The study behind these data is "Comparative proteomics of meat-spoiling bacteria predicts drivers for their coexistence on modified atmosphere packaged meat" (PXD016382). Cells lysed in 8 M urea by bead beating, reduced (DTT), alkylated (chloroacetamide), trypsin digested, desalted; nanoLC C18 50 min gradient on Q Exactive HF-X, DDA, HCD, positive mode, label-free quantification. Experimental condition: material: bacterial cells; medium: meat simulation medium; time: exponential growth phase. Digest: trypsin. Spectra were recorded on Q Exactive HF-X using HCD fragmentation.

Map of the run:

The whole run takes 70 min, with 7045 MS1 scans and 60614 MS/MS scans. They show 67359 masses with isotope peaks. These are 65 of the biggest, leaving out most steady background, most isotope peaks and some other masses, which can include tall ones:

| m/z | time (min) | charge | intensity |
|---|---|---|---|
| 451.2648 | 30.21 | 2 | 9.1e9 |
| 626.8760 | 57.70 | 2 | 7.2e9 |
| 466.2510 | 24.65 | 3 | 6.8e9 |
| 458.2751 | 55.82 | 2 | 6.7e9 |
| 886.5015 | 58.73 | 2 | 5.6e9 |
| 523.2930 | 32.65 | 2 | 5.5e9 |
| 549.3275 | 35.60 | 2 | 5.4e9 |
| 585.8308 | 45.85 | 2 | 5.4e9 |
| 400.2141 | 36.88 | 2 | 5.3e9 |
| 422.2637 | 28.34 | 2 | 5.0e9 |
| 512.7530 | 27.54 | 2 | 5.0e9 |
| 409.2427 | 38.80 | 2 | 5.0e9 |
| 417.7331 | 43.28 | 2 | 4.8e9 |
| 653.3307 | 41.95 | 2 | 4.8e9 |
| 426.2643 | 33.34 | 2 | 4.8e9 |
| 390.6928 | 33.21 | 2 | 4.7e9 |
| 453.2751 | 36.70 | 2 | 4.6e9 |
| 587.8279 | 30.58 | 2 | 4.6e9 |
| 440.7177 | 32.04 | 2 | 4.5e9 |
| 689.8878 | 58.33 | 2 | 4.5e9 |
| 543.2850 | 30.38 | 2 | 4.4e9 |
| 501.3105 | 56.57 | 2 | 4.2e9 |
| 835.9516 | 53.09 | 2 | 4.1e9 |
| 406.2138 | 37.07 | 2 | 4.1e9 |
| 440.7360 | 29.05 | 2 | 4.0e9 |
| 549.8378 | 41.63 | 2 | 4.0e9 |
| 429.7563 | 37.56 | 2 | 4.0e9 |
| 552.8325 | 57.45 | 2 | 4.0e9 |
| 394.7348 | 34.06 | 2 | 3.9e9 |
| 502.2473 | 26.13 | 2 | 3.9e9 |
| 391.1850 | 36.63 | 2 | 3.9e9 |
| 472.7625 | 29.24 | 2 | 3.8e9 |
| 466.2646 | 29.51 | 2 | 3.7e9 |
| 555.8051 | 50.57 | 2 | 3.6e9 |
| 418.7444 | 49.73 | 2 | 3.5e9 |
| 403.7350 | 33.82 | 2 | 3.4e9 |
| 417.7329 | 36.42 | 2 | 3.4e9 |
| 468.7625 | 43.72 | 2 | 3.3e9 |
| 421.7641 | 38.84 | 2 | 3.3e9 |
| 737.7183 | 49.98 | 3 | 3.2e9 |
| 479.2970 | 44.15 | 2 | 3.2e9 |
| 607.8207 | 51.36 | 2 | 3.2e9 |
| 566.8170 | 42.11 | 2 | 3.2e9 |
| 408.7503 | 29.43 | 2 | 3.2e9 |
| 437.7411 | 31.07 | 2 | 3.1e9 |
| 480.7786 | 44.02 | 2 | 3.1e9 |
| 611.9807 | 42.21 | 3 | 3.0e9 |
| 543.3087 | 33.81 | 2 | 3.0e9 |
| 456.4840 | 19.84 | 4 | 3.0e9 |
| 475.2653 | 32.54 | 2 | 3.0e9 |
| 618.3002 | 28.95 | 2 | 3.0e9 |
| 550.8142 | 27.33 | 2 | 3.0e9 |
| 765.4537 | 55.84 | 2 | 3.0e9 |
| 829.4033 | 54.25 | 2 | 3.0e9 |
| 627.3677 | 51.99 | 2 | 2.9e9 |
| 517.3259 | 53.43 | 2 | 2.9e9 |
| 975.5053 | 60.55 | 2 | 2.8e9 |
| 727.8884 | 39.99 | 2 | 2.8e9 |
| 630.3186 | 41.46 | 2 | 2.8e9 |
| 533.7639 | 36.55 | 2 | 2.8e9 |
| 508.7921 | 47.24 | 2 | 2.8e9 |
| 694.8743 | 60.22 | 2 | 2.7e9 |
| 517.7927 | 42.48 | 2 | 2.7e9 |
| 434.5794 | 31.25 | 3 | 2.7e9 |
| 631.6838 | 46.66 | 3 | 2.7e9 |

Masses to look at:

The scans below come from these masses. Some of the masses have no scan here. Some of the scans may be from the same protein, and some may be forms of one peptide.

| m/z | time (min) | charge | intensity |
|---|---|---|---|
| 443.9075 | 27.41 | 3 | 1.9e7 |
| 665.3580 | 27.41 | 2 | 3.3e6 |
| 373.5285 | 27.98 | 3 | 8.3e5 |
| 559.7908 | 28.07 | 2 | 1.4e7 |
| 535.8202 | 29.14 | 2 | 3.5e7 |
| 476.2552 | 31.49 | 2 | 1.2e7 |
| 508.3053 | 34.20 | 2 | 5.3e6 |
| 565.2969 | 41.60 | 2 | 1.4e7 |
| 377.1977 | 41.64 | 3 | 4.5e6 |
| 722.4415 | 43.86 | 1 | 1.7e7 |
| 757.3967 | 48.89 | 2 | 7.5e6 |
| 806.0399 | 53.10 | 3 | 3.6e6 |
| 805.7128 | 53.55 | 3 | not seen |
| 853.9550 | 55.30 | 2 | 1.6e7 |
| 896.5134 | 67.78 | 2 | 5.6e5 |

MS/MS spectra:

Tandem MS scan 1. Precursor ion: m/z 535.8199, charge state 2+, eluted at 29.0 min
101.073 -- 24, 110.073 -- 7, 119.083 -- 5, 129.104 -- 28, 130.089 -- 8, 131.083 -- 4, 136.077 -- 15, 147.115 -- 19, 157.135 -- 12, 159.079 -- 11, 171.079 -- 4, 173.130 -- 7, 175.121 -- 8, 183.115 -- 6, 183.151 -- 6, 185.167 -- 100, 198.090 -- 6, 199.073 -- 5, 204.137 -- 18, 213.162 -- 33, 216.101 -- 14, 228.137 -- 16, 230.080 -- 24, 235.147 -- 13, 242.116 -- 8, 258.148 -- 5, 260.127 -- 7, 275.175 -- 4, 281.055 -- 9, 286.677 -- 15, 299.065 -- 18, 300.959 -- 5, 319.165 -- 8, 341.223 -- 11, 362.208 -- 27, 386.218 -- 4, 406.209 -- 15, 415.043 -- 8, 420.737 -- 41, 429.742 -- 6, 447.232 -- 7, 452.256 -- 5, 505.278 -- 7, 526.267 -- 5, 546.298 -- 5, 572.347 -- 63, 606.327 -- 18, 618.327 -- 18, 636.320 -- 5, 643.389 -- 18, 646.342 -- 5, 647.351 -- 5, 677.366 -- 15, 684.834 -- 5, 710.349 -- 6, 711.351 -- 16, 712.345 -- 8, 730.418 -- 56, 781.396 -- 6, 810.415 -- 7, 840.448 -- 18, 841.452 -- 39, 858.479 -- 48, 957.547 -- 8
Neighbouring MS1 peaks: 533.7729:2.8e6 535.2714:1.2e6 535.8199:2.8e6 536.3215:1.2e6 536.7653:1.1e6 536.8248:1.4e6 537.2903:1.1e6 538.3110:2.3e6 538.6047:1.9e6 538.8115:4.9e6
Ranking:
1) IVQSAPISQK	99%
From: Glutamate--cysteine ligase (C122C_0014, A0ABP2B855)
Fragment annotation:
185.167 a2
572.347 y5
730.418 y7
858.479 y8
420.737 y8-H2O^2+
841.452 y8-NH3
213.162 b2
129.104 y1-H2O
362.208 y3
101.073 imm. Q
147.115 y1
643.389 y6
228.137 internal VQ
286.677 y5^2+
216.101 internal QS
341.223 b3
159.079 internal SA
130.089 y1-NH3
957.547 y9
198.090 internal QS-H2O
429.742 y8^2+
258.148 y2-NH3
275.175 y2
131.083 internal SA-CO

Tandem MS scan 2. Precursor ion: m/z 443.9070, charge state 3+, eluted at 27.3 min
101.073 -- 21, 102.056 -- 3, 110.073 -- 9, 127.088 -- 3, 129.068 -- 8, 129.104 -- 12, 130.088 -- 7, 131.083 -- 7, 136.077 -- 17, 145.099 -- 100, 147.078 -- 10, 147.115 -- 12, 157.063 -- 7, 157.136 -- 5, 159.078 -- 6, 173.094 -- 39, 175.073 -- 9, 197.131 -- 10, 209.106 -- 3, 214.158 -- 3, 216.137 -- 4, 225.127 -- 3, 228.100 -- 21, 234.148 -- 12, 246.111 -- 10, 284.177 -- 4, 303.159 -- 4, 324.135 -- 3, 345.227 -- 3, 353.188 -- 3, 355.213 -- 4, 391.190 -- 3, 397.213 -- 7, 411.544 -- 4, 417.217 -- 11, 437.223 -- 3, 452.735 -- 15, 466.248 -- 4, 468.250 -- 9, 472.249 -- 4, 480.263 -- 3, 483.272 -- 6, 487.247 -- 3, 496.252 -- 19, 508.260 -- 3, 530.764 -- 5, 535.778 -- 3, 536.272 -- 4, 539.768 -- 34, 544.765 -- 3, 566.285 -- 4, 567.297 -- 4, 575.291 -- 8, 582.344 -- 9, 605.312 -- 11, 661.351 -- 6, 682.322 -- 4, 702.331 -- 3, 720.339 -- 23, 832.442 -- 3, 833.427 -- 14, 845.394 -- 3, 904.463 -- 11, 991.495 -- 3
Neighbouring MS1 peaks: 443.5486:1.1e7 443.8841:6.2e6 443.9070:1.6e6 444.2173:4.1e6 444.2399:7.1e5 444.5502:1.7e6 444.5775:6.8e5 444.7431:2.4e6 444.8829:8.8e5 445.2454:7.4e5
Ranking:
1) QLQQSYVQAHK	99%
From: Glutamate--cysteine ligase (C122C_0014, A0ABP2B855)
Fragment annotation:
101.073 a1
136.077 imm. Y
129.104 y1-H2O
147.115 y1
110.073 imm. H
582.344 y5
130.088 y1-NH3
483.272 y4
567.297 b5-H2O
536.272 y9-NH3^2+
355.213 y3
284.177 y2
466.248 y4-NH3
832.442 y7
535.778 y9-H2O^2+
214.158 a2
480.263 b4-H2O
353.188 b3-NH3
225.127 b2-NH3

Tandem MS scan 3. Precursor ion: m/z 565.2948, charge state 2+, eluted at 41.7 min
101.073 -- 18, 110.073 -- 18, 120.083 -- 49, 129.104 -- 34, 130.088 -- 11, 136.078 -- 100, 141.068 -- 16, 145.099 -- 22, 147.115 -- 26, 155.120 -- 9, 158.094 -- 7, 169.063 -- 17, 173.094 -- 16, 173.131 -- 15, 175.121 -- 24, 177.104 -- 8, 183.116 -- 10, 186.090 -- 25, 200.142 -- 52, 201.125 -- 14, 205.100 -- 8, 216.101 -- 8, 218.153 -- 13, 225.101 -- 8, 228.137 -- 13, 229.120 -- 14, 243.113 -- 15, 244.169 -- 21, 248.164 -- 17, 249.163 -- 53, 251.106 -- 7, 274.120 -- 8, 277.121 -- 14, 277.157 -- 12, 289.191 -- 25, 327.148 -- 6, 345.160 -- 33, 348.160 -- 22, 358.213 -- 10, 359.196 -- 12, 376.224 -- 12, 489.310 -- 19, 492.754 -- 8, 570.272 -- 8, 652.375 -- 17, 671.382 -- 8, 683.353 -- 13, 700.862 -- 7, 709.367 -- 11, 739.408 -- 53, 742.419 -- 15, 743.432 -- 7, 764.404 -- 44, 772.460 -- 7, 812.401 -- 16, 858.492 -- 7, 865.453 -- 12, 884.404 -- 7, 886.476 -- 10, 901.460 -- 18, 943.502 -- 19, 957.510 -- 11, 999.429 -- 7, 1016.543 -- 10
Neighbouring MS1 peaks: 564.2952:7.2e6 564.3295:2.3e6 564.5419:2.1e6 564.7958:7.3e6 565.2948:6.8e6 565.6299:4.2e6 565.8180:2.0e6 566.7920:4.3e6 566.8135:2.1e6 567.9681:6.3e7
Ranking:
1) FGIEIEEHR	90%
From: Glutamate--cysteine ligase (C122C_0014, A0ABP2B855)
Fragment annotation:
120.083 imm. F
175.121 y1
110.073 imm. H
812.401 y6
683.353 y5
205.100 b2
570.272 y4
177.104 a2
158.094 y1-NH3
Further peaks fit a co-eluting peptide: ANGFSYLQTK, 2+, precursor 564.79. Ions: y1 147.115, b2 186.090, b3 243.113, y2 248.164, y3 376.224, y4 489.310, y5 652.375, y6 739.408, y7 886.476, y8 943.502

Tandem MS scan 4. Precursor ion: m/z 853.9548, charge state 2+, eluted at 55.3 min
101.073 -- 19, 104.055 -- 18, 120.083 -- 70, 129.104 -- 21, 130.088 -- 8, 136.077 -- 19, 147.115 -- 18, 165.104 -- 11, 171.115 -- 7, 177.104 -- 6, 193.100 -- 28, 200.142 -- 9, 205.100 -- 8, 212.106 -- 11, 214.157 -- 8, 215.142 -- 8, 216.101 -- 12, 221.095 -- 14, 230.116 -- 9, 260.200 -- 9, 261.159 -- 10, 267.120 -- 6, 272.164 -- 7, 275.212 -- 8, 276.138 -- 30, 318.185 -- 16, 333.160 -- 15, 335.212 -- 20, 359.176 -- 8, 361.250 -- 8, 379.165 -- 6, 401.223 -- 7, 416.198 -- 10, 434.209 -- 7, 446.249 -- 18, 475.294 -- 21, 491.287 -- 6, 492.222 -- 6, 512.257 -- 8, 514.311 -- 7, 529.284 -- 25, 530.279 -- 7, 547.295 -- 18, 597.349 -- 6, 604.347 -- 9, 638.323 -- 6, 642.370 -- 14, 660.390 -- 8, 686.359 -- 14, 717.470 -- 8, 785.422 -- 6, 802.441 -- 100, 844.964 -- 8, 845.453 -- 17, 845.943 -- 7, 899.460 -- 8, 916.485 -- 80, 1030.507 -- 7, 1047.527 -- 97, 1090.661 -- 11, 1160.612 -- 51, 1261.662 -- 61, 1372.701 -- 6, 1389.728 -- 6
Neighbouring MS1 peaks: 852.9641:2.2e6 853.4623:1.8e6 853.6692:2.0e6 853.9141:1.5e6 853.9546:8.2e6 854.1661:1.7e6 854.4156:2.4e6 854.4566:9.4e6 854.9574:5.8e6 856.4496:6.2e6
Ranking:
1) LGFQTLMNPTENTLK	99%
From: Glutamate--cysteine ligase (C122C_0014, A0ABP2B855)
Fragment annotation:
802.441 y7
1047.527 y9
916.485 y8
120.083 imm. F
1261.662 y11
1160.612 y10
276.138 internal FQ
529.284 b5-H2O
475.294 y4
129.104 y1-H2O
101.073 imm. Q
104.055 imm. M
446.249 b4
147.115 y1
547.295 b5
318.185 b3
333.160 internal GFQ
686.359 y12-H2O^2+
642.370 b6-H2O
216.101 internal NT
212.106 internal NP
230.116 internal QT
260.200 y2
361.250 y3
205.100 internal GF
899.460 y8-NH3
130.088 y1-NH3
215.142 internal TL
434.209 internal GFQT
171.115 b2
1030.507 y9-NH3
1389.728 y12
1372.701 y12-NH3
177.104 internal GF-CO

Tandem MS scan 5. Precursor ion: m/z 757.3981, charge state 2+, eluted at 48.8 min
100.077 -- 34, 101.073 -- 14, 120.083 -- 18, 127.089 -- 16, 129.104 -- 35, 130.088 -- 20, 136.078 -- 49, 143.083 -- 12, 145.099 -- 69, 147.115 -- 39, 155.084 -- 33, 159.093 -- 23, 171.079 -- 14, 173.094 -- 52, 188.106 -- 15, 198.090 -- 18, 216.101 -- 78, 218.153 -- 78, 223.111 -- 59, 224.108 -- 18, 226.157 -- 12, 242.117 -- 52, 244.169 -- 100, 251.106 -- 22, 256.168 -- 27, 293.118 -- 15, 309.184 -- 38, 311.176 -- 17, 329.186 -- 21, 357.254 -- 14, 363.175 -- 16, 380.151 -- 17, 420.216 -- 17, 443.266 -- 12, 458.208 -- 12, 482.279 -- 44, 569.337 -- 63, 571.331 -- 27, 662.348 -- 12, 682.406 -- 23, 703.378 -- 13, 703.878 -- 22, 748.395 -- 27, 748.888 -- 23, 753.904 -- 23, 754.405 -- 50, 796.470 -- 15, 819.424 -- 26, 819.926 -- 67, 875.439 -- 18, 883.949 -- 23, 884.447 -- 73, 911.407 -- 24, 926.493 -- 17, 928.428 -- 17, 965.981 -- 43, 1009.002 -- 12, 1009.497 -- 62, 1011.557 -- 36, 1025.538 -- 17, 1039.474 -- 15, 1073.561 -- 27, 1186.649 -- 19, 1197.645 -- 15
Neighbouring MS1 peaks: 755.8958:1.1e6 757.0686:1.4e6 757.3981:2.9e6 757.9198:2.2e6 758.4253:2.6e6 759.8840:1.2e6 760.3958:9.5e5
Ranking:
1) QSTWSQNLPDIPK	99%
From: Glutamate--cysteine ligase (C122C_0014, A0ABP2B855)
Fragment annotation:
244.169 y2
216.101 b2
569.337 y5
147.115 y1
1011.557 y9
129.104 y1-H2O
748.395 p-H2O^2+
159.093 imm. W
748.888 p-NH3^2+
130.088 y1-NH3
198.090 b2-H2O
928.428 b8-NH3
796.470 y7
1197.645 y10
188.106 a2
357.254 y3
101.073 a1
226.157 y2-H2O
Further peaks fit a co-eluting peptide: NTIIFAFHPQAQK, 2+, precursor 757.92. Ions: b3 329.186, y5 571.331, y8 926.493, y9 1073.561, y10 1186.649

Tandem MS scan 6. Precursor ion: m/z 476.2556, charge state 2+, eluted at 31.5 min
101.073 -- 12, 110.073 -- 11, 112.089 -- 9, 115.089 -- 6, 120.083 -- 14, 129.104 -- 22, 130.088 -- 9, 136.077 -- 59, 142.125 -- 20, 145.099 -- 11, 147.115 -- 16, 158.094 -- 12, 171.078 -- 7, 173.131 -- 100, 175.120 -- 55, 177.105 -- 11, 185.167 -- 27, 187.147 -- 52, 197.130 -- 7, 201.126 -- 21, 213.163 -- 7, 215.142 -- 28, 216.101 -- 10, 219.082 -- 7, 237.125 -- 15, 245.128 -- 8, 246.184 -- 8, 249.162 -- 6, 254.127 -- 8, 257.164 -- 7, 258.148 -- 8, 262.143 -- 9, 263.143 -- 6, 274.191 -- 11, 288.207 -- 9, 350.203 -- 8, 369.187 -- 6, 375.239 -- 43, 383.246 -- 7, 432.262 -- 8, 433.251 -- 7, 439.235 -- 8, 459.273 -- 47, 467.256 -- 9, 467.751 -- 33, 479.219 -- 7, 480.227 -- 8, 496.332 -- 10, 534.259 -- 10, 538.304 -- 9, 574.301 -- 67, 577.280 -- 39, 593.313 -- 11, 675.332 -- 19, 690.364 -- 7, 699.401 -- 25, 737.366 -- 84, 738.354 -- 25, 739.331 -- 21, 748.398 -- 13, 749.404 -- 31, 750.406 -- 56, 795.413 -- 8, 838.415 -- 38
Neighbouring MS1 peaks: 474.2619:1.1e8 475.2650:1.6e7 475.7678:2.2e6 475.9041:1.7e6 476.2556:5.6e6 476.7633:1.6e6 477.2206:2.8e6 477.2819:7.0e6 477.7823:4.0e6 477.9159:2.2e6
Ranking:
1) ITYDGQVR	95%
From: Glutamate--cysteine ligase (C122C_0014, A0ABP2B855)
Fragment annotation:
737.366 y6
574.301 y5
136.077 imm. Y
175.120 y1
187.147 a2
459.273 y4
838.415 y7
215.142 b2
101.073 imm. Q
158.094 y1-NH3
274.191 y2
112.089 imm. R-NH3
197.130 b2-H2O
257.164 y2-NH3
369.187 y6^2+

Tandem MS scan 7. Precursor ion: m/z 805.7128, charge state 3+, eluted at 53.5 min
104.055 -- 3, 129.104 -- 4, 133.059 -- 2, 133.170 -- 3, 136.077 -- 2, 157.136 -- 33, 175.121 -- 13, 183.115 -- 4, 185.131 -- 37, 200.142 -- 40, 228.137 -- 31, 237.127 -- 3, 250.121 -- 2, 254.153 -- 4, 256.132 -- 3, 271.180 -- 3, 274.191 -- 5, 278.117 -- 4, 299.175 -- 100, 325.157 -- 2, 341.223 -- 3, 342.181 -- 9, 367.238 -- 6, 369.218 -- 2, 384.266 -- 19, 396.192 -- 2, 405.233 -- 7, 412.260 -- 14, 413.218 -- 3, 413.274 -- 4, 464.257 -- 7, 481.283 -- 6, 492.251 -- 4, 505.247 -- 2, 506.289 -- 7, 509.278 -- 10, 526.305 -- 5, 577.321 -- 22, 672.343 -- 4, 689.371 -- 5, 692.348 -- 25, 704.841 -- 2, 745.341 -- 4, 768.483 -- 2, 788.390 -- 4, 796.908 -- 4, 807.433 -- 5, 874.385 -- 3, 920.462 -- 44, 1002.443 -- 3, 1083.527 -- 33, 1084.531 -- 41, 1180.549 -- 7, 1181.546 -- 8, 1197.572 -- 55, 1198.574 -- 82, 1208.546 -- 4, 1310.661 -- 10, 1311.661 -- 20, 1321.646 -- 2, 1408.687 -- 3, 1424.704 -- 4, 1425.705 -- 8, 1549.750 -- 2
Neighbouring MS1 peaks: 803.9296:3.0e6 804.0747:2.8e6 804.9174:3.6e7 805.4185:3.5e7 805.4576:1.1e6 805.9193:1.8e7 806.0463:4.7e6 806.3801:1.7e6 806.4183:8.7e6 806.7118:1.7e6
Ranking:
1) LKAPGNMNDLMNNGAEYMEFR	50%
From: Glutamate--cysteine ligase (C122C_0014, A0ABP2B855), if the peptide is right
Fragment annotation:
175.121 y1
745.341 y5
874.385 y6
1002.443 y8
104.055 imm. M
136.077 imm. Y

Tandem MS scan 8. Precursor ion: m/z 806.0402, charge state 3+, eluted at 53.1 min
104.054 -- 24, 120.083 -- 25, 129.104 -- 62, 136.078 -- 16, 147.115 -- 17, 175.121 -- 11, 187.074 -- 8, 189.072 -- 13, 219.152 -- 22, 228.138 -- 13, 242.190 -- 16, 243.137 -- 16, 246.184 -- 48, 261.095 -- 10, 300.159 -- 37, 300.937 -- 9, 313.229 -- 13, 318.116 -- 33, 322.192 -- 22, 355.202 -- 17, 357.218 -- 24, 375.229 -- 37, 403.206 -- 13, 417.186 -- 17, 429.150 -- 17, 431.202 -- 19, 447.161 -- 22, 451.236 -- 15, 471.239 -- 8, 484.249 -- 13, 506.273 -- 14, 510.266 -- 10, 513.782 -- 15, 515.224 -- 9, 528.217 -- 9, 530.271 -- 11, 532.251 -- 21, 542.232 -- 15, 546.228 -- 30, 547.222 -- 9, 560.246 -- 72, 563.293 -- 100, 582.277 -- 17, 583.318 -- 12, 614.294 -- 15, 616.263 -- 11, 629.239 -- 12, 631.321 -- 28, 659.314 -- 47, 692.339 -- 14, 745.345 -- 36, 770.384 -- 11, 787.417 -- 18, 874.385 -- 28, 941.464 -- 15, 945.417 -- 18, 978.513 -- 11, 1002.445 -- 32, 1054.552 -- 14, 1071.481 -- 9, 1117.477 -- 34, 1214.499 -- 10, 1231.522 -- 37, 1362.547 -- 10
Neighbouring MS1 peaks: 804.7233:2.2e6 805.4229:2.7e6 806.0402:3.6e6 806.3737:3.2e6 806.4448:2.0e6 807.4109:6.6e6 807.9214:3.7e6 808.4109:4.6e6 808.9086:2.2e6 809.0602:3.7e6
Ranking:
1) LKAPGNMNDLMNN(deam)GAEYMEFR	98%
From: Glutamate--cysteine ligase (C122C_0014, A0ABP2B855)
Fragment annotation:
1231.522 y10
745.345 y5
1117.477 y9
1002.445 y8
874.385 y6
120.083 imm. F
104.054 imm. M
322.192 y2
945.417 y7
582.277 y4
242.190 b2
136.078 imm. Y
941.464 b9
451.236 y3
1054.552 b10
313.229 b3
629.239 internal PGNMND
616.263 y10^2+
175.121 y1
1362.547 y11
1214.499 y10-NH3
471.239 b9^2+

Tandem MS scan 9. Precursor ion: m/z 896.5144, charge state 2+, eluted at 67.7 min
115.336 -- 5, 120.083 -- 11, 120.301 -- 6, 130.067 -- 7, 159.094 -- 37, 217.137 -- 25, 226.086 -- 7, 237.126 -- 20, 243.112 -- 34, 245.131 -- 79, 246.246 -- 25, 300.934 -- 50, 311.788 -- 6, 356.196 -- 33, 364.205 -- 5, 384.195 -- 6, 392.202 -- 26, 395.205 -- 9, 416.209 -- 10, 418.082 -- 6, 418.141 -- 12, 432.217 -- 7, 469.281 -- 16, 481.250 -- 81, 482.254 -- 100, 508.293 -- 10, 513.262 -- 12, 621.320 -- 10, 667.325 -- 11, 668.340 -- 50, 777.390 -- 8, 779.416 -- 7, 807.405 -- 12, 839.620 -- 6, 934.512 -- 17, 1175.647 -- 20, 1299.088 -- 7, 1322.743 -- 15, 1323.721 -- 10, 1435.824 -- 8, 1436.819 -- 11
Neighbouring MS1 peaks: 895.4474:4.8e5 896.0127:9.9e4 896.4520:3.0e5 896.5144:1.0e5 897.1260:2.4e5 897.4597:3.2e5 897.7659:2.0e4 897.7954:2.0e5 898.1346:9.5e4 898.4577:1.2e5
Ranking:
1) NQLLFQIAQQVIGYR selected as M+1	99%
From: Glutamate--cysteine ligase (C122C_0014, A0ABP2B855)
Fragment annotation:
243.112 b2
356.196 b3
1175.647 y10
934.512 y8
469.281 b4
1322.743 y11
120.083 imm. F
1436.819 b13-NH3
508.293 y4
395.205 y3
1435.824 y12
226.086 b2-NH3

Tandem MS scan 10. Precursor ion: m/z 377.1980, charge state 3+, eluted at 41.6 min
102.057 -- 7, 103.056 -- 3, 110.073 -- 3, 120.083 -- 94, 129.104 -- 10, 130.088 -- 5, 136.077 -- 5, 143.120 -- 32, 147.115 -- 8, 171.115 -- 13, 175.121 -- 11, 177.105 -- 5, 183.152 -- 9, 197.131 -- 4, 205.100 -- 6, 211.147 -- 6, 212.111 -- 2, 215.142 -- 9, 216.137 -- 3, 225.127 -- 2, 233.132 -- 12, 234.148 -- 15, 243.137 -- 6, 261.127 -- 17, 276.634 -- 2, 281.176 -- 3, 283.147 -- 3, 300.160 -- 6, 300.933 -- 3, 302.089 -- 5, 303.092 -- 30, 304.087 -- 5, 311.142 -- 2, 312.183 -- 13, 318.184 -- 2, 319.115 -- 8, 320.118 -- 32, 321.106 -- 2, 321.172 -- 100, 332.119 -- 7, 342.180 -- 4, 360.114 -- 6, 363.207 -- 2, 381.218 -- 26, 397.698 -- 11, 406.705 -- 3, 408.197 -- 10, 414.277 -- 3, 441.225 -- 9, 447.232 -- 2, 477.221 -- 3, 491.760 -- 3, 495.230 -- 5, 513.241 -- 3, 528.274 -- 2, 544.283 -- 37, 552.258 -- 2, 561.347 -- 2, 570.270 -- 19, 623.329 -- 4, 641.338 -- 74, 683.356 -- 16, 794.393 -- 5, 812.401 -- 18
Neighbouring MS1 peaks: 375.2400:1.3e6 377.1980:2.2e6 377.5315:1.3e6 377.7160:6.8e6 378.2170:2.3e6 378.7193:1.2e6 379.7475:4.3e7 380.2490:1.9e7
Same neutral mass as scan 3, at another charge and at about the same time. Shared peaks include that scan's b2, y1, y4, y5 and y6.
Ranking:
1) FGIEIEEHR	99%
From: Glutamate--cysteine ligase (C122C_0014, A0ABP2B855)
Fragment annotation:
120.083 imm. F
570.270 y4
812.401 y6
683.356 y5
312.183 y2
397.698 y6-H2O^2+
175.121 y1
441.225 y3
102.057 imm. E
300.160 internal GIE
205.100 b2
177.105 a2
794.393 y6-H2O
342.180 y5^2+
491.760 y8^2+
406.705 y6^2+
110.073 imm. H
552.258 y4-H2O
212.111 y3-H2O^2+
276.634 y4-H2O^2+
447.232 b4
318.184 b3

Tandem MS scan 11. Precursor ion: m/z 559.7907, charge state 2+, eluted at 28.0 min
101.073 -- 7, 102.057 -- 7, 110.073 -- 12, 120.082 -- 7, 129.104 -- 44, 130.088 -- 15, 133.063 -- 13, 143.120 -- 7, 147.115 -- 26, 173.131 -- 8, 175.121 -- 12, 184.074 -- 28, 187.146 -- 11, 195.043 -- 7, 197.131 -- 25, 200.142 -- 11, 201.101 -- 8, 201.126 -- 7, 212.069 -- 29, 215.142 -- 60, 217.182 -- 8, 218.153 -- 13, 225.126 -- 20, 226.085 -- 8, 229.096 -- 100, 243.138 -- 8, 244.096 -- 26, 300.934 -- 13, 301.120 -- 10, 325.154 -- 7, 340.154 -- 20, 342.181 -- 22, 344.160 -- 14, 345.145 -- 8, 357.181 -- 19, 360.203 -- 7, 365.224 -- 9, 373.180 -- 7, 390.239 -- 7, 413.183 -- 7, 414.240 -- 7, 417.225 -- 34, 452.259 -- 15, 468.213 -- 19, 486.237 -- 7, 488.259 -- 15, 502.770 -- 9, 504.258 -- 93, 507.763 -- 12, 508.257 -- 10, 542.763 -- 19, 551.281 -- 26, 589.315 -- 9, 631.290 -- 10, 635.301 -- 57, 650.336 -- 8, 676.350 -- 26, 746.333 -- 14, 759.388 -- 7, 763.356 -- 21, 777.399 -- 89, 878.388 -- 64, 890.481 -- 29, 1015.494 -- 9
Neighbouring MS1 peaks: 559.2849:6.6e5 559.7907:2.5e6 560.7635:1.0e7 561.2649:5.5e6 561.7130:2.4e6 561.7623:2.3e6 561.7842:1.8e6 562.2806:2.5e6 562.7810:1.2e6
Ranking:
1) NNITSHSFAK	99%
From: Glutamate--cysteine ligase (C122C_0014, A0ABP2B855)
Fragment annotation:
229.096 b2
777.399 y7
129.104 y1-H2O
890.481 y8
212.069 b2-NH3
676.350 y6
147.115 y1
551.281 p-NH3^2+
342.181 b3
130.088 y1-NH3
452.259 y4
218.153 y2
110.073 imm. H
200.142 y2-H2O
502.770 y9^2+
589.315 y5
365.224 y3
201.101 a2
325.154 b3-NH3
413.183 internal TSHS
201.126 y2-NH3
120.082 imm. F
759.388 y7-H2O

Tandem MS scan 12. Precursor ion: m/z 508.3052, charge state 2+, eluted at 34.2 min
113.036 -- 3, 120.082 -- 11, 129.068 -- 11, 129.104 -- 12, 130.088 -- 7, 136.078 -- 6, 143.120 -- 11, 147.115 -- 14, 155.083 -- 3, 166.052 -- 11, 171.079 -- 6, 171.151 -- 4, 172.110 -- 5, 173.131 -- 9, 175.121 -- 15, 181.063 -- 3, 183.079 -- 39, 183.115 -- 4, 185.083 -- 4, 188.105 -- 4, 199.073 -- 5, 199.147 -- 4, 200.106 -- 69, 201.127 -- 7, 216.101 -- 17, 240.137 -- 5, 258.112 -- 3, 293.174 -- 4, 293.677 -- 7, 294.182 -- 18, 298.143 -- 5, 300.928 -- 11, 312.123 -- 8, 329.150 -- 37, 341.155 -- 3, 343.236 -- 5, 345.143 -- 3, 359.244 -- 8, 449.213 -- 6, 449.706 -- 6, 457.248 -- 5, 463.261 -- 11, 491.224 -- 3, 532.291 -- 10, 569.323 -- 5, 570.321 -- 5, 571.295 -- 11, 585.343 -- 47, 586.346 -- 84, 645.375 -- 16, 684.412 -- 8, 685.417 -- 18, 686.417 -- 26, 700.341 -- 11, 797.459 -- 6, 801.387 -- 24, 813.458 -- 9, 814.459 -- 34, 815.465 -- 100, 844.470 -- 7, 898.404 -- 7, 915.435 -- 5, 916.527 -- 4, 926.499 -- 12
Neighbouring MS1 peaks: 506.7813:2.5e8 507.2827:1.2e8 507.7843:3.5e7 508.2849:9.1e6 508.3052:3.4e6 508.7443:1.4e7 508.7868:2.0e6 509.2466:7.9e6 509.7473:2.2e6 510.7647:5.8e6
Ranking: no confident match

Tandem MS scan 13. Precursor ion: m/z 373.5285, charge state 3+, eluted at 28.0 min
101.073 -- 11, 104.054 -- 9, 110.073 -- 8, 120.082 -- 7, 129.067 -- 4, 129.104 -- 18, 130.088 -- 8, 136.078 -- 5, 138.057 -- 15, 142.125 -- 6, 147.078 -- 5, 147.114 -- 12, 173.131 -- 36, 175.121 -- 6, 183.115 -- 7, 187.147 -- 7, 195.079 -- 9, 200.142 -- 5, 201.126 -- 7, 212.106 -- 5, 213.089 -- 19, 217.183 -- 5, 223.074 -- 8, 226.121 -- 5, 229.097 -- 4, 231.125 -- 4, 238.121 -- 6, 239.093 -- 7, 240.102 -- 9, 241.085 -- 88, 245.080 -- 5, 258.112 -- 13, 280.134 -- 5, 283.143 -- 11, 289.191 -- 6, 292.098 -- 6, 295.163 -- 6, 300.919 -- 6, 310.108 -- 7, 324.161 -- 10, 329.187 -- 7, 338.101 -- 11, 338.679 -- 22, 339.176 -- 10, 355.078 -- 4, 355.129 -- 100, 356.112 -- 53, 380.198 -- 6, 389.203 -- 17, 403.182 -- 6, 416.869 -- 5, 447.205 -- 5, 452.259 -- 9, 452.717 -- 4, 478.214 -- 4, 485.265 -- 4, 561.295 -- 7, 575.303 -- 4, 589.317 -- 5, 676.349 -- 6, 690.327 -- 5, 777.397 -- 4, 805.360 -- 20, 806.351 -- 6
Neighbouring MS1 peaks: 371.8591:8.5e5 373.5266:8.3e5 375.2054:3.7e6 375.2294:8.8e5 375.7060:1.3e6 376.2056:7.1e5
Same neutral mass as scan 11, in a different charge state and at about the same time. Shared peaks include scan 11's b2, y1, y4, y5, y6 and y7.
Ranking:
1) NNITSHSFAK	99%
From: Glutamate--cysteine ligase (C122C_0014, A0ABP2B855)
Fragment annotation:
338.679 y6^2+
129.104 y1-H2O
389.203 y7^2+
147.114 y1
452.259 y4
130.088 y1-NH3
110.073 imm. H
201.126 y2-NH3
120.082 imm. F
183.115 y3^2+
295.163 y5^2+
676.349 y6
380.198 y7-H2O^2+
200.142 y2-H2O
589.317 y5
229.097 b2
777.397 y7

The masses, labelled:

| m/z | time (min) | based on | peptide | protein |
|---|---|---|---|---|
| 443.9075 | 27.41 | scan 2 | QLQQSYVQAHK | Glutamate--cysteine ligase (A0ABP2B855) |
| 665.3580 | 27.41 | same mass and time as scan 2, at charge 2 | QLQQSYVQAHK | Glutamate--cysteine ligase (A0ABP2B855) |
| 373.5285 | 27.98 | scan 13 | NNITSHSFAK | Glutamate--cysteine ligase (A0ABP2B855) |
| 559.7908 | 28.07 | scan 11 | NNITSHSFAK | Glutamate--cysteine ligase (A0ABP2B855) |
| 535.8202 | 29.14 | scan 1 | IVQSAPISQK | Glutamate--cysteine ligase (A0ABP2B855) |
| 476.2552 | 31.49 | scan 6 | ITYDGQVR | Glutamate--cysteine ligase (A0ABP2B855) |
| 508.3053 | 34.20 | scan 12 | no label | - |
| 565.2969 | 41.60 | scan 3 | FGIEIEEHR | Glutamate--cysteine ligase (A0ABP2B855) |
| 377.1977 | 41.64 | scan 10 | FGIEIEEHR | Glutamate--cysteine ligase (A0ABP2B855) |
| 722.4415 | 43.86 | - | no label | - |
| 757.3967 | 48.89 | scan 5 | QSTWSQNLPDIPK | Glutamate--cysteine ligase (A0ABP2B855) |
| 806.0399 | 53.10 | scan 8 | LKAPGNMNDLMNN(deam)GAEYMEFR | Glutamate--cysteine ligase (A0ABP2B855) |
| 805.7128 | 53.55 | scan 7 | LKAPGNMNDLMNNGAEYMEFR (uncertain) | Glutamate--cysteine ligase (A0ABP2B855), if the peptide is right |
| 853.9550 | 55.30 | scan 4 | LGFQTLMNPTENTLK | Glutamate--cysteine ligase (A0ABP2B855) |
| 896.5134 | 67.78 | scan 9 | NQLLFQIAQQVIGYR selected as M+1 | Glutamate--cysteine ligase (A0ABP2B855) |

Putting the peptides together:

- Scans 1, 2, 3, 4, 5, 6, 8, 9, 10, 11 and 13: 9 peptides of Glutamate--cysteine ligase (C122C_0014, A0ABP2B855). These scans cover residues 19-27, 161-185, 266-286, 362-371 and 422-468 of its 480 residues. Scan 7 may belong here too.